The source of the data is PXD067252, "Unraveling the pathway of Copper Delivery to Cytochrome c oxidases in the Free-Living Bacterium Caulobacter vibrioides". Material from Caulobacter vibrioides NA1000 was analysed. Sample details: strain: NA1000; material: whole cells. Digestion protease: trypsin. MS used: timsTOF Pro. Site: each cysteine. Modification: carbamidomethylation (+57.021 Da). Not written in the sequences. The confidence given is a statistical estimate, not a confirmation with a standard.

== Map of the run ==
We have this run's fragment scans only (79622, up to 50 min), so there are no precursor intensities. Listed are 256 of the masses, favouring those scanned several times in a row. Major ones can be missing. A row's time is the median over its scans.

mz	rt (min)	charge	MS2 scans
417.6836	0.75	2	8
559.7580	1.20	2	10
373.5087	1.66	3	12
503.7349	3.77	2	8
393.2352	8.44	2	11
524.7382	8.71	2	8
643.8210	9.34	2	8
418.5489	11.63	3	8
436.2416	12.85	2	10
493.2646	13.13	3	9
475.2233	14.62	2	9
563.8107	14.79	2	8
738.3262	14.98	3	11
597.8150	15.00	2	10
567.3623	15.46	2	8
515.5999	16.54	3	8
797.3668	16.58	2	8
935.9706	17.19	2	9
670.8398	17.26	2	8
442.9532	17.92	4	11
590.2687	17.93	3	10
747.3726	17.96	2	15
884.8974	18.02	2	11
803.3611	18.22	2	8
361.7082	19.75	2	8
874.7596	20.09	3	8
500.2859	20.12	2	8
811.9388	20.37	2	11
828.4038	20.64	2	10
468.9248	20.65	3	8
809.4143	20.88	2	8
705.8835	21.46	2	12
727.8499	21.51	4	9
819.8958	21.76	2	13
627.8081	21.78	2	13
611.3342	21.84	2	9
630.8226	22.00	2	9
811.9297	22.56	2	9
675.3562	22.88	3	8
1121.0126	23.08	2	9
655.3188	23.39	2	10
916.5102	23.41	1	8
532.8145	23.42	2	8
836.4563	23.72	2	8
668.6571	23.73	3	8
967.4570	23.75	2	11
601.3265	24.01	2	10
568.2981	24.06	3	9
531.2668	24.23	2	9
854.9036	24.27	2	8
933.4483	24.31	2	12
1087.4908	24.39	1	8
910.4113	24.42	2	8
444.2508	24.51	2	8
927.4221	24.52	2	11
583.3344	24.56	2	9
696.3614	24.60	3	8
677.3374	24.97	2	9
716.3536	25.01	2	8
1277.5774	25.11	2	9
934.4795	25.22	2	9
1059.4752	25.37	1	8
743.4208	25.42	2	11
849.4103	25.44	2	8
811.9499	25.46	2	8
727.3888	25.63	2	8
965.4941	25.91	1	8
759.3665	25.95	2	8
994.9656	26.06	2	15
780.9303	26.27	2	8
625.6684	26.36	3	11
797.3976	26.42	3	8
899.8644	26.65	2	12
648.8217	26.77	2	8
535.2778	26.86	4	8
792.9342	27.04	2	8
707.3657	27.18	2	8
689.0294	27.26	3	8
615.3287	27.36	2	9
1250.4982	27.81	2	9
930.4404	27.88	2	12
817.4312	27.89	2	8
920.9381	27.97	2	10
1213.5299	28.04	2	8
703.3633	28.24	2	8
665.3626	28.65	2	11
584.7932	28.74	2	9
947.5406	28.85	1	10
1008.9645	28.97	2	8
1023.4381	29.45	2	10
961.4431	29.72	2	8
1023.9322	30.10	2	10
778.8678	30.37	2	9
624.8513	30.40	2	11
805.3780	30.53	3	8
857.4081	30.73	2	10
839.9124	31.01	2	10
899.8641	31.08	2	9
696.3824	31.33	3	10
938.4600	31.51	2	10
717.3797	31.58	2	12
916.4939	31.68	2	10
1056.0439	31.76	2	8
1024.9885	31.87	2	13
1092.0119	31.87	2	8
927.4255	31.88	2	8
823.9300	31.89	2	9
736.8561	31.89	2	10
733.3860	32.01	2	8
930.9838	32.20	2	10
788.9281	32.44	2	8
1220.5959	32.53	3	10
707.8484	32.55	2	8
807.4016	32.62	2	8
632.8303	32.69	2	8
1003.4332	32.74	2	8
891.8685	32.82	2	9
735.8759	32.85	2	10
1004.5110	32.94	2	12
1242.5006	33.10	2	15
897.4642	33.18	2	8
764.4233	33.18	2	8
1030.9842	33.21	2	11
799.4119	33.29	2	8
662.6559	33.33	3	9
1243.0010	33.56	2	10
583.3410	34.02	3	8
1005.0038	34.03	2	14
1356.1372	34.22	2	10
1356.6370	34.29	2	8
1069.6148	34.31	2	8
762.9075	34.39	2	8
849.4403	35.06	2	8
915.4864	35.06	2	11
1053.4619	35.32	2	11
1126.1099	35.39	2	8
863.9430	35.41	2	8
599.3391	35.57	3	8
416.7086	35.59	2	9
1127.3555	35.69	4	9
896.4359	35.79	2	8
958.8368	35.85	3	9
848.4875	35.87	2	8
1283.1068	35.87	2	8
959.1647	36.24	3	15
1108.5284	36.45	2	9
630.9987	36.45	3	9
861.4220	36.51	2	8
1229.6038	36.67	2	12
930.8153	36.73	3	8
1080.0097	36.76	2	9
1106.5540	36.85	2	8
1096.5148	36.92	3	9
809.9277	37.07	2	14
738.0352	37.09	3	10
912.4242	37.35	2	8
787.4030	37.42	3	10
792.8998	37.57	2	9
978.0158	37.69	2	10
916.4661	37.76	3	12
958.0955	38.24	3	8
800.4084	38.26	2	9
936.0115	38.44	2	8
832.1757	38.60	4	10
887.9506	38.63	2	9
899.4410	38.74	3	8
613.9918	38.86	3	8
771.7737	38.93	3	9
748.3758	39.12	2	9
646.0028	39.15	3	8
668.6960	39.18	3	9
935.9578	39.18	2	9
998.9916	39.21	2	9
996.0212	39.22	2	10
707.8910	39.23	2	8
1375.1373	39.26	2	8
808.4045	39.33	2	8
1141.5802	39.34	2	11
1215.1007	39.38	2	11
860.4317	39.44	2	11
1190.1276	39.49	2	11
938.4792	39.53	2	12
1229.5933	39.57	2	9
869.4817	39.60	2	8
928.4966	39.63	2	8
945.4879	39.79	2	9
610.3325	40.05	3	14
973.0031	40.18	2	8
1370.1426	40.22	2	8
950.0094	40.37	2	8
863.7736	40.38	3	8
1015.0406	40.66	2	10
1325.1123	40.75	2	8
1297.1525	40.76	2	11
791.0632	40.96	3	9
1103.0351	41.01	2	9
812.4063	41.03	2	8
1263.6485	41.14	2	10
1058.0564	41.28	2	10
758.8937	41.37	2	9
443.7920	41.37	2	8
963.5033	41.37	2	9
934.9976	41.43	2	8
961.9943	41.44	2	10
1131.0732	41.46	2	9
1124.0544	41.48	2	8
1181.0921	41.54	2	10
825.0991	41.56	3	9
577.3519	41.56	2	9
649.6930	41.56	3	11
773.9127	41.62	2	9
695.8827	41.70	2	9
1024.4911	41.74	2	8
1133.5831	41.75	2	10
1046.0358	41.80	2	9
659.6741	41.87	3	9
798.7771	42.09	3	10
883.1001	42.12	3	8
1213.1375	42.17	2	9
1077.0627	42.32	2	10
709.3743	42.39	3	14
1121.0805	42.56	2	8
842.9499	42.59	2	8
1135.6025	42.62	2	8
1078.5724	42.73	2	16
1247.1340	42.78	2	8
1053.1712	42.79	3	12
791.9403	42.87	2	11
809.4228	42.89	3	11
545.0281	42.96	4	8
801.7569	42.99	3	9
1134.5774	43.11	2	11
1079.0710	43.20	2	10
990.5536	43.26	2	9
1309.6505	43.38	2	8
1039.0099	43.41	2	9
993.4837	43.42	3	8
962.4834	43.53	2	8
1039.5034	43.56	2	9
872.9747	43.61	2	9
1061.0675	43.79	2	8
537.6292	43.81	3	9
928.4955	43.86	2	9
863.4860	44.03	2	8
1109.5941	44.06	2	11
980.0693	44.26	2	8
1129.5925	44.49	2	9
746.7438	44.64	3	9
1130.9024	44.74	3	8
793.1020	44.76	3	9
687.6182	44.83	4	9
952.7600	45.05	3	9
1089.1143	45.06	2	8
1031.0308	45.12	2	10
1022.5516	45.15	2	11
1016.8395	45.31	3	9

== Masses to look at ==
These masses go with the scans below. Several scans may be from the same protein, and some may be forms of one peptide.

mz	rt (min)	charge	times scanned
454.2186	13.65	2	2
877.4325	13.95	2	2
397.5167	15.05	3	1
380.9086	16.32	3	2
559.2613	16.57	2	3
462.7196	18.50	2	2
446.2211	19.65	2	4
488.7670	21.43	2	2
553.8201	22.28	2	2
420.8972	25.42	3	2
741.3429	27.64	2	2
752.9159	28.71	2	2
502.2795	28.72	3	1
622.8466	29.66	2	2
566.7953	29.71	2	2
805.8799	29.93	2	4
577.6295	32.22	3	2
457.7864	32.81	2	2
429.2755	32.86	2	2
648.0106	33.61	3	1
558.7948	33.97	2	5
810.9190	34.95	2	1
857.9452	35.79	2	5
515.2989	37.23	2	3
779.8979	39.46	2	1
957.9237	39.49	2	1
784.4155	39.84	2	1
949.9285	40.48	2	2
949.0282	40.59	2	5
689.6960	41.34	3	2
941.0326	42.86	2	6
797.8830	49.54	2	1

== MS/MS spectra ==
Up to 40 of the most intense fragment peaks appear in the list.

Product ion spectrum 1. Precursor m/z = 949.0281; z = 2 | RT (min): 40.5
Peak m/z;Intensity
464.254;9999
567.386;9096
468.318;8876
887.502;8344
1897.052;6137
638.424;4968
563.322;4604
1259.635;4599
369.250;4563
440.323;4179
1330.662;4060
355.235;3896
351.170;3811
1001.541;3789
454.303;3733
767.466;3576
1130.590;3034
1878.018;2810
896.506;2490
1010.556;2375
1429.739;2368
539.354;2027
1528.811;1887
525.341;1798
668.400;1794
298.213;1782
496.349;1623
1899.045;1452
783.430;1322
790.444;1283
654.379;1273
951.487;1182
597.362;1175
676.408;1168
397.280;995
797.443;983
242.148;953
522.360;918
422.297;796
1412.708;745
Suggested sequence: LLAAVVAEENPNLVLM(+15.99)GK
Conf.: 0.99
Alternative assignments: none in contention
From: Electron transfer flavoprotein subunit beta (CCNA_00764, A0A0H3C4K0)
Assigned peaks:
mz,ion
242.148,int AAV
298.213,b3
351.170,y3
355.235,int LAAV
369.250,b4
440.323,a5
464.254,y4
468.318,b5
563.322,y5
567.386,b6
638.424,b7
676.408,y6
767.466,b8
790.444,y7
887.502,y8
896.506,b9
1001.541,y9
1010.556,b10
1130.590,y10
1259.635,y11
1330.662,y12
1412.708,y13-NH3
1429.739,y13
1528.811,y14
1897.052,precursor

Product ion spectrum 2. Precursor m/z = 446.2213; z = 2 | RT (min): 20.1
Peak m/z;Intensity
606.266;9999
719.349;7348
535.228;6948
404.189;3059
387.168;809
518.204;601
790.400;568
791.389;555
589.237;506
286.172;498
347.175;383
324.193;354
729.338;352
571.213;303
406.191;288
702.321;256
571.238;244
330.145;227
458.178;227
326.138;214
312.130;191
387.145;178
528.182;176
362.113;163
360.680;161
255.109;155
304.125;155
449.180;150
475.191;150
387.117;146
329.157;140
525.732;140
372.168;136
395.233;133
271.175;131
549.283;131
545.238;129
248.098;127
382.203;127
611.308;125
Suggested sequence: TALAMGGDR
Conf.: 0.99
Alternative assignments: none in contention
From: Electron transfer flavoprotein subunit beta (CCNA_00764, A0A0H3C4K0)
Assigned peaks:
mz,ion
286.172,b3
329.157,y3-H2O
330.145,y3-NH3
387.168,y4-NH3
404.189,y4
518.204,y5-NH3
535.228,y5
589.237,y6-NH3
606.266,y6
702.321,y7-NH3
719.349,y7

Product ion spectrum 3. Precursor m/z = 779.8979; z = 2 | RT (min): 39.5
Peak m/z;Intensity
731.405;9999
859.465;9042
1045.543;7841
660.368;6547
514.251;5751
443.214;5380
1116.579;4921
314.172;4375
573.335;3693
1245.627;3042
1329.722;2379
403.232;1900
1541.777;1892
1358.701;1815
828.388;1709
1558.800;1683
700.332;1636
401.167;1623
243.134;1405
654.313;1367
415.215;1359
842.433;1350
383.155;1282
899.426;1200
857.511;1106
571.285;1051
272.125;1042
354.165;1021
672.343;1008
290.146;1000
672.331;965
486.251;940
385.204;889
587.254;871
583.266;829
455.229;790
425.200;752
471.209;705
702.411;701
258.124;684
Suggested sequence: AELEAWQASGLLDR
Conf.: 0.99
Alternative assignments: none in contention
From: NADPH--hemoprotein reductase (CCNA_03159, A0A0H3CBK6)
Assigned peaks:
mz,ion
243.134,int EL
258.124,int AW
290.146,y2
314.172,b3
403.232,y3
425.200,b4-H2O
443.214,b4
514.251,b5
573.335,y5
660.368,y6
672.331,a6
700.332,b6
731.405,y7
828.388,b7
842.433,y8-NH3
859.465,y8
899.426,b8
1045.543,y9
1116.579,y10
1245.627,y11
1358.701,y12

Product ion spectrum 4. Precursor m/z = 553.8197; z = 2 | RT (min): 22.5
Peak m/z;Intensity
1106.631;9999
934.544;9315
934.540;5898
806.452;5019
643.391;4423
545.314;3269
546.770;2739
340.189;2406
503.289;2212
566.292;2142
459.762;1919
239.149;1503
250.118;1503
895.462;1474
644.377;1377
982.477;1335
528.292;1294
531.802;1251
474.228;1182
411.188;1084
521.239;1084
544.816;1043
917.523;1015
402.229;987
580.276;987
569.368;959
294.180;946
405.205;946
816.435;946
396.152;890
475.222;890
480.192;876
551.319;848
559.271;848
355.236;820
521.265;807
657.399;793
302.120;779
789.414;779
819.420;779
Suggested sequence: TAKYNQLLR
Conf.: 0.99
Alternative assignments: none in contention
From: Enolase (eno, B8GW68)
Assigned peaks:
mz,ion
355.236,int QLL
503.289,y8^2
544.816,precursor-H2O^2
545.314,precursor-NH3^2
643.391,y5
789.414,y6-NH3
806.452,y6
819.420,b7
917.523,y7-NH3
934.544,y7
1106.631,precursor

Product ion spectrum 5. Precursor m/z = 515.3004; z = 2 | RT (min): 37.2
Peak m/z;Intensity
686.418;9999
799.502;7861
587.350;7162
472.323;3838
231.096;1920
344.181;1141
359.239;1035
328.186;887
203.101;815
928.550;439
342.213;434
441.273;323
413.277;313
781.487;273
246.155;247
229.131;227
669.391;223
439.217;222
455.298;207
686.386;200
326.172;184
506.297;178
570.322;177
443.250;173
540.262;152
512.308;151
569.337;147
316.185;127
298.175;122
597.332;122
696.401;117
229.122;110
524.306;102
Suggested sequence: TEIVDIIAR
Conf.: 0.99
Alternative assignments: none in contention
From: Enolase (eno, B8GW68)
Assigned peaks:
mz,ion
203.101,a2
229.131,y2-NH3
231.096,b2
246.155,y2
316.185,a3
326.172,b3-H2O
328.186,int IVD
342.213,y3-NH3
344.181,b3
359.239,y3
441.273,int IVDI
443.250,b4
455.298,y4-NH3
472.323,y4
506.297,precursor-H2O^2
540.262,b5-H2O
569.337,y5-H2O
570.322,y5-NH3
587.350,y5
669.391,y6-NH3
686.418,y6
781.487,y7-H2O
799.502,y7
928.550,y8

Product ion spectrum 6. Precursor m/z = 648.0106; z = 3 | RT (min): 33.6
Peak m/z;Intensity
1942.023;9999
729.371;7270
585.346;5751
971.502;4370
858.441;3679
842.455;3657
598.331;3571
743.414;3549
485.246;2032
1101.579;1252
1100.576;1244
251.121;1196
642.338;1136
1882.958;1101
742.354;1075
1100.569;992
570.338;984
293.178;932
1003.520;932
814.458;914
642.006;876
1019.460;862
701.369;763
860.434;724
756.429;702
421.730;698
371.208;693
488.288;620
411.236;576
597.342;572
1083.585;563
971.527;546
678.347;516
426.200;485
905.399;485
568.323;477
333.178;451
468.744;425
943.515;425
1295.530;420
Suggested sequence: RVDNLMIELDGTPNKAR
Conf.: 0.99
Alternative assignments: none in contention
From: Enolase (eno, B8GW68)
Assigned peaks:
mz,ion
293.178,y5^2
371.208,b3
411.236,int PNKA
421.730,b7^2
485.246,b4
488.288,y4
568.323,y5-NH3
570.338,a5
585.346,y5
598.331,b5
642.006,precursor-H2O^3
642.338,precursor-NH3^3
729.371,b6
743.414,y7
814.458,a7
842.455,b7
858.441,y8
971.502,b8
971.527,y9
1100.569,y10
1101.579,y10+i
1942.023,precursor

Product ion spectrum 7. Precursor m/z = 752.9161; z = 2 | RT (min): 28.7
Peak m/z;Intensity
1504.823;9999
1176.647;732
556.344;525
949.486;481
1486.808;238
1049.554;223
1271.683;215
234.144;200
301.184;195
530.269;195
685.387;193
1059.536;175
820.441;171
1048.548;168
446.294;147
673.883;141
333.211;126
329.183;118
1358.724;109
Suggested sequence: SAGIKVETASDLVSK
Conf.: 0.99
Alternative assignments: none in contention
From: Electron transfer flavoprotein subunit beta (CCNA_00764, A0A0H3C4K0)
Assigned peaks:
mz,ion
234.144,y2
329.183,b4
333.211,y3
446.294,y4
530.269,b11^2
556.344,b6
673.883,y13^2
685.387,b7
820.441,y8
949.486,y9
1048.548,y10
1059.536,b11
1176.647,y11
1271.683,b13
1358.724,b14
1504.823,precursor

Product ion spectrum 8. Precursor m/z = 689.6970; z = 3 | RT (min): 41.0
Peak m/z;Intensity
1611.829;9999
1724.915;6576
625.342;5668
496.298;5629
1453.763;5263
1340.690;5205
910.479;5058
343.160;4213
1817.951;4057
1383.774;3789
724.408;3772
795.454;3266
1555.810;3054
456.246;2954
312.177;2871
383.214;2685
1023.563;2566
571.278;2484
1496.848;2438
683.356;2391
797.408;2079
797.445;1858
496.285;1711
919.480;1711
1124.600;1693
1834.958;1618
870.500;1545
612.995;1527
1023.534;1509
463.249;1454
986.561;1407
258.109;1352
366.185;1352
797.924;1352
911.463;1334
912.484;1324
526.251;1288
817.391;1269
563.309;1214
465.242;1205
Suggested sequence: VN(+0.98)QIGTLSETIDAVELAHR
Conf.: 0.85
Alternative assignments: VNQ(+0.98)IGTLSETIDAVELAHR (0.10)
Same sequence; the site is what is uncertain.
From: Enolase (eno, B8GW68)
Assigned peaks (first sequence):
mz,ion
312.177,y2
343.160,b3
366.185,y3-NH3
383.214,y3
456.246,b4
496.298,y4
625.342,y5
724.408,y6
795.454,y7
797.408,b8-NH3
910.479,y8
1023.563,y9
1124.600,y10
1340.690,y12
1453.763,y13
1611.829,y15
1724.915,y16
1834.958,y17-H2O

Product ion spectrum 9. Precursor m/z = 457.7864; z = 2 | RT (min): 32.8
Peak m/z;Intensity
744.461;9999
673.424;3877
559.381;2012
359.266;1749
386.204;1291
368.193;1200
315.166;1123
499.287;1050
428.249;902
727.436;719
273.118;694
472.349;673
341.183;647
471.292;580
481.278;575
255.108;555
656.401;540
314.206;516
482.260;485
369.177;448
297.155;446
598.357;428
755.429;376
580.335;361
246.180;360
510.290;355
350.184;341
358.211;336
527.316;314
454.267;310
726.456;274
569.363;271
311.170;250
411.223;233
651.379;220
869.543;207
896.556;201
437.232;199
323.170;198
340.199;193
Suggested sequence: GLANSILVK
Conf.: 0.99
Alternative assignments: none in contention
From: Enolase (eno, B8GW68)
Assigned peaks:
mz,ion
246.180,y2
255.108,int ANS-H2O
273.118,int ANS
297.155,int NSI-H2O
314.206,int SIL
315.166,int NSI
359.266,y3
386.204,int LANS
428.249,int NSIL
472.349,y4
559.381,y5
651.379,b7-H2O
656.401,y6-NH3
673.424,y6
726.456,y7-H2O
727.436,y7-NH3
744.461,y7

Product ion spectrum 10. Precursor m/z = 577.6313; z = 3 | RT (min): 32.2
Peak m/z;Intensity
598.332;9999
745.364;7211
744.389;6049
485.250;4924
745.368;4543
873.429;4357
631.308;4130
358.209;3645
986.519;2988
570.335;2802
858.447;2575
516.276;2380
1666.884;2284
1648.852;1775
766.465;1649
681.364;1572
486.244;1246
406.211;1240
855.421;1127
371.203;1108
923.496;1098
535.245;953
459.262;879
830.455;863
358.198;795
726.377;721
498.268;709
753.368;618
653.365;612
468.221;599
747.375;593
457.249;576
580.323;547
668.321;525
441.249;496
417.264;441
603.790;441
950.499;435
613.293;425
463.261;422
Against scan 6, the neutral mass is about 211.14 Da lighter. The peaks in common include that scan's b3, b4 and b5.
Suggested sequence: RVDNLM(+15.99)IELDGTPNK
Conf.: 0.99
Alternative assignments: none in contention
From: Enolase (eno, B8GW68)
Assigned peaks:
mz,ion
358.209,y3
371.203,b3
441.249,y4-H2O
457.249,a4
459.262,y4
468.221,b4-NH3
485.250,b4
498.268,y5-H2O
516.276,y5
570.335,a5
580.323,b5-H2O
598.332,b5
613.293,y6-H2O
631.308,y6
681.364,b6-CH4SO
726.377,y7-H2O
744.389,y7
745.364,b6
830.455,a7
855.421,y8-H2O
858.447,b7
873.429,y8
923.496,b8-CH4SO
986.519,y9

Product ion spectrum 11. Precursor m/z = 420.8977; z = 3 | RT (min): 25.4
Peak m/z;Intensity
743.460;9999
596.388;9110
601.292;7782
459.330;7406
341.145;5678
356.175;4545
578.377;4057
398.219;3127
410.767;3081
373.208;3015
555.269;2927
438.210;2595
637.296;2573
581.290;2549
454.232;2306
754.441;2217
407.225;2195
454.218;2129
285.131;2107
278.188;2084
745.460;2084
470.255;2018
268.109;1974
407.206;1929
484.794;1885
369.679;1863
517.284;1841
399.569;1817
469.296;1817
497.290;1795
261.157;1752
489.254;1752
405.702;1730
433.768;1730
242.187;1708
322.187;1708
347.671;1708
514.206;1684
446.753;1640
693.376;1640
Suggested sequence: M(+15.99)GAEIFHALKK
Conf.: 0.90
Alternative assignments: none in contention
From: Enolase (eno, B8GW68)
Assigned peaks:
mz,ion
322.187,int HAL
341.145,b4-CH4SO
356.175,int FHA
398.219,int IFH
454.232,b5-CH4SO
459.330,y4
596.388,y5
743.460,y6

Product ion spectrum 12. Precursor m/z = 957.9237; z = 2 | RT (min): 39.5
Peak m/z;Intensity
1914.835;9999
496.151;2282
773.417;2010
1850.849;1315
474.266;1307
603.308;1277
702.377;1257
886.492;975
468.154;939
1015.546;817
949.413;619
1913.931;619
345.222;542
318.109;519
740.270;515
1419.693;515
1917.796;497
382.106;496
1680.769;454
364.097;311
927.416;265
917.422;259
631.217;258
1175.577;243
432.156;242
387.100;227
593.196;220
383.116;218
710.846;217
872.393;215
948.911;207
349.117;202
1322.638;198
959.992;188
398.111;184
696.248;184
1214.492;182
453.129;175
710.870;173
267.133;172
Suggested sequence: M(+15.99)SM(+15.99)NPFCEIAVEEAVR
Conf.: 0.99
Alternative assignments: none in contention
From: Electron transfer flavoprotein subunit beta (CCNA_00764, A0A0H3C4K0)
Assigned peaks:
mz,ion
318.109,b3-CH4SO
345.222,y3
349.117,int SM(+15.99)N
364.097,b3-H2O
382.106,b3
432.156,b4-CH4SO
468.154,a4
474.266,y4
496.151,b4
593.196,b5
603.308,y5
702.377,y6
740.270,b6
773.417,y7
886.492,y8
948.911,precursor-H2O^2
949.413,precursor-NH3^2
1015.546,y9
1175.577,y10
1322.638,y11
1419.693,y12
1680.769,y14
1914.835,precursor

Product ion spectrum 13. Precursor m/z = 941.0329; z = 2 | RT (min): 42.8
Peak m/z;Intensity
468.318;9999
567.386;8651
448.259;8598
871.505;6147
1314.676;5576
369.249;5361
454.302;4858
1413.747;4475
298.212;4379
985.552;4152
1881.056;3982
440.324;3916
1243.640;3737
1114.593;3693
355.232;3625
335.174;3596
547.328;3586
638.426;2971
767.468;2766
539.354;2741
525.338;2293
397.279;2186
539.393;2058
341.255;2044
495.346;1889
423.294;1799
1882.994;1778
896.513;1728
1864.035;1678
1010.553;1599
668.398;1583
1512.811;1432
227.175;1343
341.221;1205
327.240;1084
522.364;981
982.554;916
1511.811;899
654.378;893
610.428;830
Compared with scan 1, this peptide measures about 15.99 Da lighter. Recurring here: that scan's b3, b4, b5, b6, b7, b8, b9 and b10. Shifted by that mass: scan 1's y3 to 335.174, y4 to 448.259, y5 to 547.328, y8 to 871.505, y9 to 985.552.
Suggested sequence: LLAAVVAEENPNLVLMGK
Conf.: 0.99
Alternative assignments: none in contention
From: Electron transfer flavoprotein subunit beta (CCNA_00764, A0A0H3C4K0)
Assigned peaks:
mz,ion
227.175,b2
298.212,b3
335.174,y3
341.221,int AAVV
341.255,a4
355.232,int LAAV
369.249,b4
440.324,a5
448.259,y4
468.318,b5
539.393,a6
547.328,y5
567.386,b6
610.428,a7
638.426,b7
767.468,b8
871.505,y8
896.513,b9
982.554,a10
985.552,y9
1010.553,b10
1114.593,y10
1243.640,y11
1314.676,y12
1413.747,y13
1512.811,y14
1881.056,precursor

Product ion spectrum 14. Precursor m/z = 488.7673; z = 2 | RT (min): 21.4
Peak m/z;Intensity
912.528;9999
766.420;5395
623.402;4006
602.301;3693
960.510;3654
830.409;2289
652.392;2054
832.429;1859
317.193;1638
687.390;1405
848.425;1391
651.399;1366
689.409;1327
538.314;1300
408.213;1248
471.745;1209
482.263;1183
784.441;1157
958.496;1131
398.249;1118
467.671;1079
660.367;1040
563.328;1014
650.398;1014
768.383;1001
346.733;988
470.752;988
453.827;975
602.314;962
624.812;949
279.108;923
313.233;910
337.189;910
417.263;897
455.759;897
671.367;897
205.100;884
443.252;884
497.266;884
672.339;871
Suggested sequence: RLQM(+15.99)GLDK
Conf.: 0.90
Alternative assignments: none in contention
From: Enolase (eno, B8GW68)
Assigned peaks:
mz,ion
398.249,b3
538.314,b5-CH4SO
602.314,b5
766.420,b7-CH4SO
830.409,b7

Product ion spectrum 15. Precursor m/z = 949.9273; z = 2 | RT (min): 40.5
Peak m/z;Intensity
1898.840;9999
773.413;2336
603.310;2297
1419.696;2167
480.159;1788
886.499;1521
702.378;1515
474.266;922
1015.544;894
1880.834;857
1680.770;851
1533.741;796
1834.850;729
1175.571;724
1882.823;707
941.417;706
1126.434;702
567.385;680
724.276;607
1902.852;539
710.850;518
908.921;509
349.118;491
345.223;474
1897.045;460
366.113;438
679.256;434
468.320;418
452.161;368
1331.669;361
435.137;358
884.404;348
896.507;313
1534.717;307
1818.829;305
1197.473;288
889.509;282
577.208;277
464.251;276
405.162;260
Relative to scan 12, this peptide measures about 15.99 Da lighter. Recurring here: that scan's y5, y6, y7, y8, y9, y10, y12 and y14. Shifted by that mass: scan 12's b3 to 366.113, b4 to 480.159, b5 to 577.208, b6 to 724.276.
Suggested sequence: MSM(+15.99)NPFCEIAVEEAVR
Conf.: 0.95
Alternative assignments: none in contention
From: Electron transfer flavoprotein subunit beta (CCNA_00764, A0A0H3C4K0)
Assigned peaks:
mz,ion
345.223,y3
349.118,int SM(+15.99)N
366.113,b3
405.162,int PFC
452.161,a4
474.266,y4
480.159,b4
577.208,b5
603.310,y5
702.378,y6
724.276,b6
773.413,y7
884.404,y15^2
886.499,y8
941.417,precursor-NH3^2
1015.544,y9
1126.434,b9
1175.571,y10
1197.473,b10
1419.696,y12
1533.741,y13
1680.770,y14
1898.840,precursor
Likely also present: LLAAVVAEENPNLVLM(+15.99)GK (2+, m/z 949.03): y4 464.251, b5 468.320, b6 567.385, b9 896.507

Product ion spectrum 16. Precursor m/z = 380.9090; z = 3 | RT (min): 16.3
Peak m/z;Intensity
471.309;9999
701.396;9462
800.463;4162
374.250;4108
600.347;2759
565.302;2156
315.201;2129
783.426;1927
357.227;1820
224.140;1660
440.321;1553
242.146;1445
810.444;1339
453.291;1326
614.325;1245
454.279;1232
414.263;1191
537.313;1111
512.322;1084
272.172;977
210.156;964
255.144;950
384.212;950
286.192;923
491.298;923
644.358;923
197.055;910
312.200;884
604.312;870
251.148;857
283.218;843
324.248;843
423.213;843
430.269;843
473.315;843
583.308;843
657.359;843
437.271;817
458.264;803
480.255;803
Suggested sequence: VLKVTEPAKR
Conf.: 0.99
Alternative assignments: none in contention
From: Electron transfer flavoprotein subunit beta (CCNA_00764, A0A0H3C4K0)
Assigned peaks:
mz,ion
286.192,y2-NH3
357.227,y3-NH3
374.250,y3
440.321,b4
453.291,y4-H2O
454.279,y4-NH3
458.264,int KVTE
471.309,y4
512.322,y9-H2O^2
600.347,y5
701.396,y6
783.426,y7-NH3
800.463,y7

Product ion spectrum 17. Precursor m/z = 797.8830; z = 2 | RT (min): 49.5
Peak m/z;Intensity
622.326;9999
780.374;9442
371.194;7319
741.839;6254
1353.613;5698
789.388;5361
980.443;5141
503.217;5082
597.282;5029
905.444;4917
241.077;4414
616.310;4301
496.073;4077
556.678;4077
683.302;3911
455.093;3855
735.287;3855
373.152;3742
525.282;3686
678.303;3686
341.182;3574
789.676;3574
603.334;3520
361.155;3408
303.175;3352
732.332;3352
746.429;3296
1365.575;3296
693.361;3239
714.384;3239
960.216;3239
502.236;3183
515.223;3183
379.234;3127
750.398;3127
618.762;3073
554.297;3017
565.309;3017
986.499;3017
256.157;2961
Suggested sequence: IQEMLDDQGVYAGR
Conf.: 0.99
Alternative assignments: none in contention
From: Enolase (eno, B8GW68)
Assigned peaks:
mz,ion
303.175,y3
371.194,b3
502.236,b4
565.309,y5
622.326,y6
732.332,y13-H2O^2
750.398,y7
980.443,y9
1353.613,y12

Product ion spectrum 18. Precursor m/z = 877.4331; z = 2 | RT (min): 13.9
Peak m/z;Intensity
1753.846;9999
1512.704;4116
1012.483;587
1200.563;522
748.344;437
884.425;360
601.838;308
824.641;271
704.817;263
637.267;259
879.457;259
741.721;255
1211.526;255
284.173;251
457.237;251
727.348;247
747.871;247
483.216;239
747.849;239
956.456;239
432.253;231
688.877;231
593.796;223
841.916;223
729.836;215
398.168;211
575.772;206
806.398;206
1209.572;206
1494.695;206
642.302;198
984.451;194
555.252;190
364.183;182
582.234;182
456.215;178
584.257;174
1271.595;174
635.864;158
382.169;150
Suggested sequence: AAVPSGASTGAHEAN(+0.98)EKR
Conf.: 0.85
Alternative assignments: none in contention
From: Enolase (eno, B8GW68)
Assigned peaks:
mz,ion
432.253,y3
747.849,y15-H2O^2
748.344,y15-NH3^2
806.398,y16^2
841.916,y17^2
884.425,y7
1012.483,y9
1200.563,y11
1271.595,y12
1494.695,y15-H2O
1512.704,y15
1753.846,precursor

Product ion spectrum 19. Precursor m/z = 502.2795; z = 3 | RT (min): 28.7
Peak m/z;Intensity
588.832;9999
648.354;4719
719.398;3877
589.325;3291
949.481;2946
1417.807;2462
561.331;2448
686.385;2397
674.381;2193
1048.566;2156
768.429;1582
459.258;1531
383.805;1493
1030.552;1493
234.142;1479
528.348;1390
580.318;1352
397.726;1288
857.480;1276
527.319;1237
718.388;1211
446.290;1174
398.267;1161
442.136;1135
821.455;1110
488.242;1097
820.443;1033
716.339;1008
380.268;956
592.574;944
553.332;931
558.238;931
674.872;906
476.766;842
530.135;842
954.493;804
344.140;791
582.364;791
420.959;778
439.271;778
Same neutral mass as scan 7, at another charge and at about the same time. Recurring here: that scan's y2, y4, y8, y9 and y10.
Suggested sequence: SAGIKVETASDLVSK
Conf.: 0.99
Alternative assignments: none in contention
From: Electron transfer flavoprotein subunit beta (CCNA_00764, A0A0H3C4K0)
Assigned peaks:
mz,ion
234.142,y2
439.271,b5-H2O
446.290,y4
561.331,y5
580.318,y11-NH3^2
588.832,y11^2
648.354,y6
719.398,y7
768.429,b8-H2O
820.443,y8
857.480,b9
949.481,y9
1030.552,y10-H2O
1048.566,y10
1417.807,y14

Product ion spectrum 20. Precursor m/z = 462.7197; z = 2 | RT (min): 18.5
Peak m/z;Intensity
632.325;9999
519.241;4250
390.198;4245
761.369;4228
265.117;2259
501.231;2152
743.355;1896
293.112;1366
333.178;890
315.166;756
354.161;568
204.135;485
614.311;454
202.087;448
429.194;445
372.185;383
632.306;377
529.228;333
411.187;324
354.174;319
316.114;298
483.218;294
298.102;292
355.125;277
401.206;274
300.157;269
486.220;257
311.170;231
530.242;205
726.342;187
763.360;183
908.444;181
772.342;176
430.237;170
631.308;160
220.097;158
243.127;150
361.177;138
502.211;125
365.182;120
Suggested sequence: YELEGEGK
Conf.: 0.99
Alternative assignments: none in contention
From: Enolase (eno, B8GW68)
Assigned peaks:
mz,ion
204.135,y2
265.117,a2
293.112,b2
298.102,int EGE-H2O
300.157,int LEG
315.166,y3-H2O
316.114,int EGE
333.178,y3
372.185,y4-H2O
390.198,y4
501.231,y5-H2O
502.211,y5-NH3
519.241,y5
614.311,y6-H2O
632.325,y6
743.355,y7-H2O
761.369,y7

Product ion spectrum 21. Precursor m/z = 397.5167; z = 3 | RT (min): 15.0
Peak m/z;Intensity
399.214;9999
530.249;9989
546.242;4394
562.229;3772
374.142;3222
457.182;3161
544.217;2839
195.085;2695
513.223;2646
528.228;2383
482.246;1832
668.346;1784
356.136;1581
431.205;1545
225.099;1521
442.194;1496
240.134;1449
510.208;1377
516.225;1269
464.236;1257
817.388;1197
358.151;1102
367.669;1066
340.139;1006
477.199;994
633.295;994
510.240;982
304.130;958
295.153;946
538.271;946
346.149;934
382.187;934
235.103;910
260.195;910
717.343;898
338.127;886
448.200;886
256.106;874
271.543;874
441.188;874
Suggested sequence: HGYTSVM(+15.99)SHR
Conf.: 0.90
Alternative assignments: none in contention
From: Enolase (eno, B8GW68)
Assigned peaks:
mz,ion
195.085,b2
295.153,y2-NH3
340.139,b3-H2O
358.151,b3
382.187,y3-NH3
399.214,y3
441.188,b4-H2O
482.246,y4-CH4SO
528.228,b5-H2O
546.242,y4
668.346,y6-CH4SO

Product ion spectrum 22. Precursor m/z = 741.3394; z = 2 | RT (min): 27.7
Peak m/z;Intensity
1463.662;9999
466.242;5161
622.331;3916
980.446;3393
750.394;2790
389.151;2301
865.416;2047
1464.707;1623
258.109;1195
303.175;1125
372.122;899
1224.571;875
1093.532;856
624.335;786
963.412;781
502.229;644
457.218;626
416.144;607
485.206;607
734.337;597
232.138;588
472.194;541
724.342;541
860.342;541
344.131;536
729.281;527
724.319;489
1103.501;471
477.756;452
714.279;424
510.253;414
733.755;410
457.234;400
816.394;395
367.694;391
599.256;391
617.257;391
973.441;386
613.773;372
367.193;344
Compared with scan 17, this peptide measures about 113.09 Da lighter. The peaks in common include scan 17's y3, y6, y7 and y9. Shifted by that mass: that scan's b3 to 258.109 (b2 here), b4 to 389.151 (b3 here).
Suggested sequence: QEMLDDQGVYAGR
Conf.: 0.99
Alternative assignments: none in contention
From: Enolase (eno, B8GW68)
Assigned peaks:
mz,ion
232.138,y2
258.109,b2
303.175,y3
372.122,b3-NH3
389.151,b3
416.144,int DDQG
466.242,y4
485.206,b4-NH3
502.229,b4
599.256,b5-H2O
617.257,b5
622.331,y6
714.279,b6-H2O
750.394,y7
860.342,b7
865.416,y8
963.412,y9-NH3
980.446,y9
1093.532,y10
1224.571,y11

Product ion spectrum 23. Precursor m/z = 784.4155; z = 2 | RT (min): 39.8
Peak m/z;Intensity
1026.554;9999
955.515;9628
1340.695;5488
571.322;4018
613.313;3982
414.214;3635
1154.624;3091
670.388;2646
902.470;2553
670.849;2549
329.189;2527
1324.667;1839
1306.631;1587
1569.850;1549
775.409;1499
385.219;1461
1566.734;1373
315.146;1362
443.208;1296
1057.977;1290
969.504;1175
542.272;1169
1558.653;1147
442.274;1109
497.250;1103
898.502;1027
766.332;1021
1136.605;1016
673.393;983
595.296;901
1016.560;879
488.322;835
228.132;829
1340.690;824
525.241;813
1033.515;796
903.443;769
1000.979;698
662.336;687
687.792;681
Suggested sequence: GAVWQAGDIVEIGPR
Conf.: 0.99
Alternative assignments: none in contention
From: NADPH--hemoprotein reductase (CCNA_03159, A0A0H3CBK6)
Assigned peaks:
mz,ion
228.132,b3
315.146,int WQ
329.189,y3
414.214,b4
442.274,y4
525.241,b5-NH3
542.272,b5
571.322,y5
595.296,b6-H2O
613.313,b6
662.336,y12-NH3^2
670.388,y6
670.849,y12^2
775.409,precursor-H2O^2
898.502,y8
955.515,y9
1026.554,y10
1136.605,y11-H2O
1154.624,y11
1340.695,y12

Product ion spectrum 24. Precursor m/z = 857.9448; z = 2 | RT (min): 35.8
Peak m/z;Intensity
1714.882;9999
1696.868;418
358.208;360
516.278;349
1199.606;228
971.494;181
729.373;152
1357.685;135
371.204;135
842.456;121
Against scan 10, the neutral mass is about 16.00 Da lighter. Recurring here: scan 10's b3, y3 and y5. Shifted by that mass: that scan's b6 to 729.373, b7 to 842.456.
Suggested sequence: RVDNLMIELDGTPNK
Conf.: 0.90
Alternative assignments: none in contention
From: Enolase (eno, B8GW68)
Assigned peaks:
mz,ion
358.208,y3
371.204,b3
516.278,y5
729.373,b6
842.456,b7
971.494,b8
1199.606,b10
1357.685,b12
1714.882,precursor

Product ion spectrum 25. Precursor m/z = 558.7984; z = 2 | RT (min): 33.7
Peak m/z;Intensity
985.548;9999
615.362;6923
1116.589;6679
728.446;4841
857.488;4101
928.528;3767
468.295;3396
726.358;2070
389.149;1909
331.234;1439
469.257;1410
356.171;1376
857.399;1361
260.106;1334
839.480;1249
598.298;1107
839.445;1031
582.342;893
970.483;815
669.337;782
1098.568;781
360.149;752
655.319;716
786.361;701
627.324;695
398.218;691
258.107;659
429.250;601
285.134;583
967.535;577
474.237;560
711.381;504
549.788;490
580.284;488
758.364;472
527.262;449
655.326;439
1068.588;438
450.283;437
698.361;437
Suggested sequence: MGAEIFHALK
Conf.: 0.99
Alternative assignments: none in contention
From: Enolase (eno, B8GW68)
Assigned peaks:
mz,ion
258.107,int GAE
260.106,b3
285.134,int FH
331.234,y3
356.171,int FHA
389.149,b4
398.218,int IFH
429.250,y7^2
450.283,y4-H2O
468.295,y4
469.257,int IFHA
527.262,int EIFH
549.788,precursor-H2O^2
615.362,y5
728.446,y6
758.364,a7
786.361,b7
839.480,y7-H2O
857.399,b8
857.488,y7
928.528,y8
967.535,y9-H2O
970.483,b9
985.548,y9
1116.589,precursor

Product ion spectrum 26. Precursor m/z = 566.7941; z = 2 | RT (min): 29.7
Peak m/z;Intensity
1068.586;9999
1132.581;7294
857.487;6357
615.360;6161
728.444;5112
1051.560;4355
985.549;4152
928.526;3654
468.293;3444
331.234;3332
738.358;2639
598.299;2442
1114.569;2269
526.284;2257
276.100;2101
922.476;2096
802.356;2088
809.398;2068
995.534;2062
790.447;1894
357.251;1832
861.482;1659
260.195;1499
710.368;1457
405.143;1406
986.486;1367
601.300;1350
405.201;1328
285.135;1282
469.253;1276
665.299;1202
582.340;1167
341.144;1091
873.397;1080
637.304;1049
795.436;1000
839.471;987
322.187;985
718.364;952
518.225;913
Against scan 25, the neutral mass is about 15.99 Da heavier. The peaks in common include scan 25's y3, y4, y5, y6, y7, y8 and y9. Shifted by that mass: scan 25's b3 to 276.100, b4 to 405.143, b7 to 802.356, b8 to 873.397, b9 to 986.486.
Suggested sequence: M(+15.99)GAEIFHALK
Conf.: 0.99
Alternative assignments: none in contention
From: Enolase (eno, B8GW68)
Assigned peaks:
mz,ion
260.195,y2
276.100,b3
285.135,int FH
322.187,int HAL
331.234,y3
341.144,b4-CH4SO
405.143,b4
468.293,y4
469.253,int IFHA
518.225,b5
601.300,b6-CH4SO
615.360,y5
637.304,a6
665.299,b6
728.444,y6
738.358,b7-CH4SO
802.356,b7
809.398,b8-CH4SO
839.471,y7-H2O
857.487,y7
873.397,b8
922.476,b9-CH4SO
928.526,y8
985.549,y9
986.486,b9
1132.581,precursor

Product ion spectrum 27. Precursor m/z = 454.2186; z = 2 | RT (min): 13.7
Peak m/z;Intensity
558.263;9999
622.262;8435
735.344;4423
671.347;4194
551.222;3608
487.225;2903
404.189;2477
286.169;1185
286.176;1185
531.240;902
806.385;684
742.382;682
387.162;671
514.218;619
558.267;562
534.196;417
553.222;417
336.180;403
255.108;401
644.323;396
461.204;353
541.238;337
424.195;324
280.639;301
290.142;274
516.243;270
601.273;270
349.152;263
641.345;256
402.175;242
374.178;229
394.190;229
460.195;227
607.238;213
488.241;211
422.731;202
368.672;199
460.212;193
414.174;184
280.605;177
Compared with scan 2, the neutral mass is about 15.99 Da heavier. Shared peaks include that scan's b3 and y4. Moved by the same mass: scan 2's y5 to 551.222, y6 to 622.262, y7 to 735.344.
Suggested sequence: TALAM(+15.99)GGDR
Conf.: 0.99
Alternative assignments: none in contention
From: Electron transfer flavoprotein subunit beta (CCNA_00764, A0A0H3C4K0)
Assigned peaks:
mz,ion
286.176,b3
290.142,y2
387.162,y4-NH3
404.189,y4
487.225,y5-CH4SO
534.196,y5-NH3
551.222,y5
558.263,y6-CH4SO
622.262,y6
671.347,y7-CH4SO
735.344,y7
742.382,y8-CH4SO
806.385,y8

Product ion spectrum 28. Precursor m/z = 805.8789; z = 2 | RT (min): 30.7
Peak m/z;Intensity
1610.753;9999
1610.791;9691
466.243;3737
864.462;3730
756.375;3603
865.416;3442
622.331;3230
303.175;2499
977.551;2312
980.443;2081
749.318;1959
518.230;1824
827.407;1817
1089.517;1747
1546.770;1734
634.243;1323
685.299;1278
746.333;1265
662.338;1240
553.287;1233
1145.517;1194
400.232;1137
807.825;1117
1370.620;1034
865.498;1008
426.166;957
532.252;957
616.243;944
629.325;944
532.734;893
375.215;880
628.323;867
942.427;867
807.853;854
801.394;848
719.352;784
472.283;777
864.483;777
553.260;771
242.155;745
Against scan 17, the neutral mass is about 15.99 Da heavier. The peaks in common include that scan's y3, y6 and y9. Shifted by that mass: scan 17's b4 to 518.230.
Suggested sequence: IQEM(+15.99)LDDQGVYAGR
Conf.: 0.99
Alternative assignments: none in contention
From: Enolase (eno, B8GW68)
Assigned peaks:
mz,ion
303.175,y3
466.243,y4
518.230,b4
622.331,y6
685.299,y12^2
746.333,b6
865.416,y8
980.443,y9
1145.517,b10
1610.753,precursor

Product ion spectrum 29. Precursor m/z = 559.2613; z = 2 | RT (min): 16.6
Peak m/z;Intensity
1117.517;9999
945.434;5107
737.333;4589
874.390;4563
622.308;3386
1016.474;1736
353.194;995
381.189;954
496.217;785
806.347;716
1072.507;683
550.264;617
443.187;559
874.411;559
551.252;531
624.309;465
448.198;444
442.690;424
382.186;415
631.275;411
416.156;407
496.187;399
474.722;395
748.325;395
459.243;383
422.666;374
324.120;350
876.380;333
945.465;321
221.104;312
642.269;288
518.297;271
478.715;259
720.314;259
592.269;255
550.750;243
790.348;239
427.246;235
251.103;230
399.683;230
Suggested sequence: TAAHDYFHR
Conf.: 0.99
Alternative assignments: none in contention
From: NADPH--hemoprotein reductase (CCNA_03159, A0A0H3CBK6)
Assigned peaks:
mz,ion
353.194,a4
381.189,b4
416.156,int HDY
448.198,int YFH
459.243,y3
496.217,b5
550.264,precursor-H2O^2
550.750,precursor-NH3^2
622.308,y4
720.314,y5-NH3
737.333,y5
806.347,b7
874.390,y6
945.434,y7
1016.474,y8
1117.517,precursor

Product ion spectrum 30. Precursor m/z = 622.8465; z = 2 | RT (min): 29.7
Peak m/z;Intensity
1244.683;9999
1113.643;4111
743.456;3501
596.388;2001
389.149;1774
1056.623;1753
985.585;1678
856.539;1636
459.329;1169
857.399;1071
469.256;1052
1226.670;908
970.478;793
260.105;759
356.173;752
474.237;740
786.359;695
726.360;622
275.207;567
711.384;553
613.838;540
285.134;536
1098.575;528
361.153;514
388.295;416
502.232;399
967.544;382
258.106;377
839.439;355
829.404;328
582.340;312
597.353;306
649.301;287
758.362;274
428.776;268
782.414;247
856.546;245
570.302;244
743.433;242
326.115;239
Against scan 11, this peptide measures about 15.99 Da lighter. Shared peaks include that scan's y4, y5 and y6.
Suggested sequence: MGAEIFHALKK
Conf.: 0.99
Alternative assignments: none in contention
From: Enolase (eno, B8GW68)
Assigned peaks:
mz,ion
260.105,b3
275.207,y2
285.134,int FH
356.173,int FHA
361.153,a4
388.295,y3
389.149,b4
428.776,y7^2
459.329,y4
469.256,int IFHA
474.237,a5
502.232,b5
596.388,y5
613.838,precursor-H2O^2
649.301,b6
743.456,y6
758.362,a7
786.359,b7
829.404,a8
856.539,y7
857.399,b8
970.478,b9
985.585,y8
1056.623,y9
1098.575,b10
1113.643,y10
1244.683,precursor

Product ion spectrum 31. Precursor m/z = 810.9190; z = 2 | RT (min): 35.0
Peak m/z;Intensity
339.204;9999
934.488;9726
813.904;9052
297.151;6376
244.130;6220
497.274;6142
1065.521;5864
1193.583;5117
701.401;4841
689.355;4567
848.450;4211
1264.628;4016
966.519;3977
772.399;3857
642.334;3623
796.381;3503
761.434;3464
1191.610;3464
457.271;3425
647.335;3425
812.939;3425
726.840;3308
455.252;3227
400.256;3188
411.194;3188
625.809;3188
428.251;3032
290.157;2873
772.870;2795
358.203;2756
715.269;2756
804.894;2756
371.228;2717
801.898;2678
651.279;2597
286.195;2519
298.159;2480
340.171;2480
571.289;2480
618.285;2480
Suggested sequence: AATIAQMSSLSGDQLK
Conf.: 0.90
Alternative assignments: none in contention
From: Ice nucleation protein (CCNA_02815, A0A0H3CD61)
Assigned peaks:
mz,ion
244.130,b3
339.204,b4-H2O
371.228,y3-NH3
400.256,a5
428.251,b5
647.335,y6
689.355,y13^2
934.488,y9
1065.521,y10
1193.583,y11
1264.628,y12

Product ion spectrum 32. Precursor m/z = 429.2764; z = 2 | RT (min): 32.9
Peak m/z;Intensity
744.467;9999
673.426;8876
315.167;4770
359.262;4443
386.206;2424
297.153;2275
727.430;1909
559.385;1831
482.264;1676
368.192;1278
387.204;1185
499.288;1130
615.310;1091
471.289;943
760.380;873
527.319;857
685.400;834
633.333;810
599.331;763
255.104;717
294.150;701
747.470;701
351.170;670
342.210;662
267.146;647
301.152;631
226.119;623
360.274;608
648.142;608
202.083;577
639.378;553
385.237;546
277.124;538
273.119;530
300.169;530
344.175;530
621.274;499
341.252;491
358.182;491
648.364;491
Against scan 9, this peptide measures about 57.02 Da lighter. Shared peaks include that scan's y3, y5, y6 and y7.
Suggested sequence: LANSILVK
Conf.: 0.99
Alternative assignments: none in contention
From: Enolase (eno, B8GW68)
Assigned peaks:
mz,ion
202.083,int NS
273.119,int ANS
315.167,int NSI
359.262,y3
368.192,b4-H2O
386.206,b4
482.264,b5-NH3
499.288,b5
559.385,y5
673.426,y6
727.430,y7-NH3
744.467,y7

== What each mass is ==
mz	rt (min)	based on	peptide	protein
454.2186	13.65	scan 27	TALAM(+15.99)GGDR	Electron transfer flavoprotein subunit beta (A0A0H3C4K0)
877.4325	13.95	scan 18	AAVPSGASTGAHEAN(+0.98)EKR	eno
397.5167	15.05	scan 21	HGYTSVM(+15.99)SHR	eno
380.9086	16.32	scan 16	VLKVTEPAKR	Electron transfer flavoprotein subunit beta (A0A0H3C4K0)
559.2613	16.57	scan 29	TAAHDYFHR	NADPH--hemoprotein reductase (A0A0H3CBK6)
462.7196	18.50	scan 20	YELEGEGK	eno
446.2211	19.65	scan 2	TALAMGGDR	Electron transfer flavoprotein subunit beta (A0A0H3C4K0)
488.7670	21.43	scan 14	RLQM(+15.99)GLDK	eno
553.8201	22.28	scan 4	TAKYNQLLR	eno
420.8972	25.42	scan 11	M(+15.99)GAEIFHALKK	eno
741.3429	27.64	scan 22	QEMLDDQGVYAGR	eno
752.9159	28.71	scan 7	SAGIKVETASDLVSK	Electron transfer flavoprotein subunit beta (A0A0H3C4K0)
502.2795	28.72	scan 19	SAGIKVETASDLVSK	Electron transfer flavoprotein subunit beta (A0A0H3C4K0)
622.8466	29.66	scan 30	MGAEIFHALKK	eno
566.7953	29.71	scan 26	M(+15.99)GAEIFHALK	eno
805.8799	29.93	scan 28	IQEM(+15.99)LDDQGVYAGR	eno
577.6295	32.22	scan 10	RVDNLM(+15.99)IELDGTPNK	eno
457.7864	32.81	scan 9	GLANSILVK	eno
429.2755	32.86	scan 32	LANSILVK	eno
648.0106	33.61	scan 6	RVDNLMIELDGTPNKAR	eno
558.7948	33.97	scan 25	MGAEIFHALK	eno
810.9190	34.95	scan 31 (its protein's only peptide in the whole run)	AATIAQMSSLSGDQLK	Ice nucleation protein (A0A0H3CD61) (rests on one peptide)
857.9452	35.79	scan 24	RVDNLMIELDGTPNK	eno
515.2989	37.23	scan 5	TEIVDIIAR	eno
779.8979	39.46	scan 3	AELEAWQASGLLDR	NADPH--hemoprotein reductase (A0A0H3CBK6)
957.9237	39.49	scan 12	M(+15.99)SM(+15.99)NPFCEIAVEEAVR	Electron transfer flavoprotein subunit beta (A0A0H3C4K0)
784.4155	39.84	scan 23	GAVWQAGDIVEIGPR	NADPH--hemoprotein reductase (A0A0H3CBK6)
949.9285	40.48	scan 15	MSM(+15.99)NPFCEIAVEEAVR	Electron transfer flavoprotein subunit beta (A0A0H3C4K0)
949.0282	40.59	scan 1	LLAAVVAEENPNLVLM(+15.99)GK	Electron transfer flavoprotein subunit beta (A0A0H3C4K0)
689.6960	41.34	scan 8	VN(+0.98)QIGTLSETIDAVELAHR (site uncertain)	eno
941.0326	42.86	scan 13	LLAAVVAEENPNLVLMGK	Electron transfer flavoprotein subunit beta (A0A0H3C4K0)
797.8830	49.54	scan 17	IQEMLDDQGVYAGR	eno

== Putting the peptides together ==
- Scans 1, 2, 7, 12, 13, 15, 16, 19 and 27: 5 peptides of Electron transfer flavoprotein subunit beta (CCNA_00764, A0A0H3C4K0). These scans cover residues 33-48, 74-82, 100-117 and 217-241 of its 248 residues.
- Scans 3, 23 and 29: 3 peptides of NADPH--hemoprotein reductase (CCNA_03159, A0A0H3CBK6). These scans cover residues 238-252 and 406-428 of its 504 residues.
- Scans 4, 5, 6, 8, 9, 10, 11, 14, 17, 18, 20, 21, 22, 24, 25, 26, 28, 30 and 32: 15 peptides of Enolase (eno, B8GW68). These scans cover residues 2-10, 35-52, 89-105, 181-191, 254-261, 321-366 and 398-420 of its 426 residues.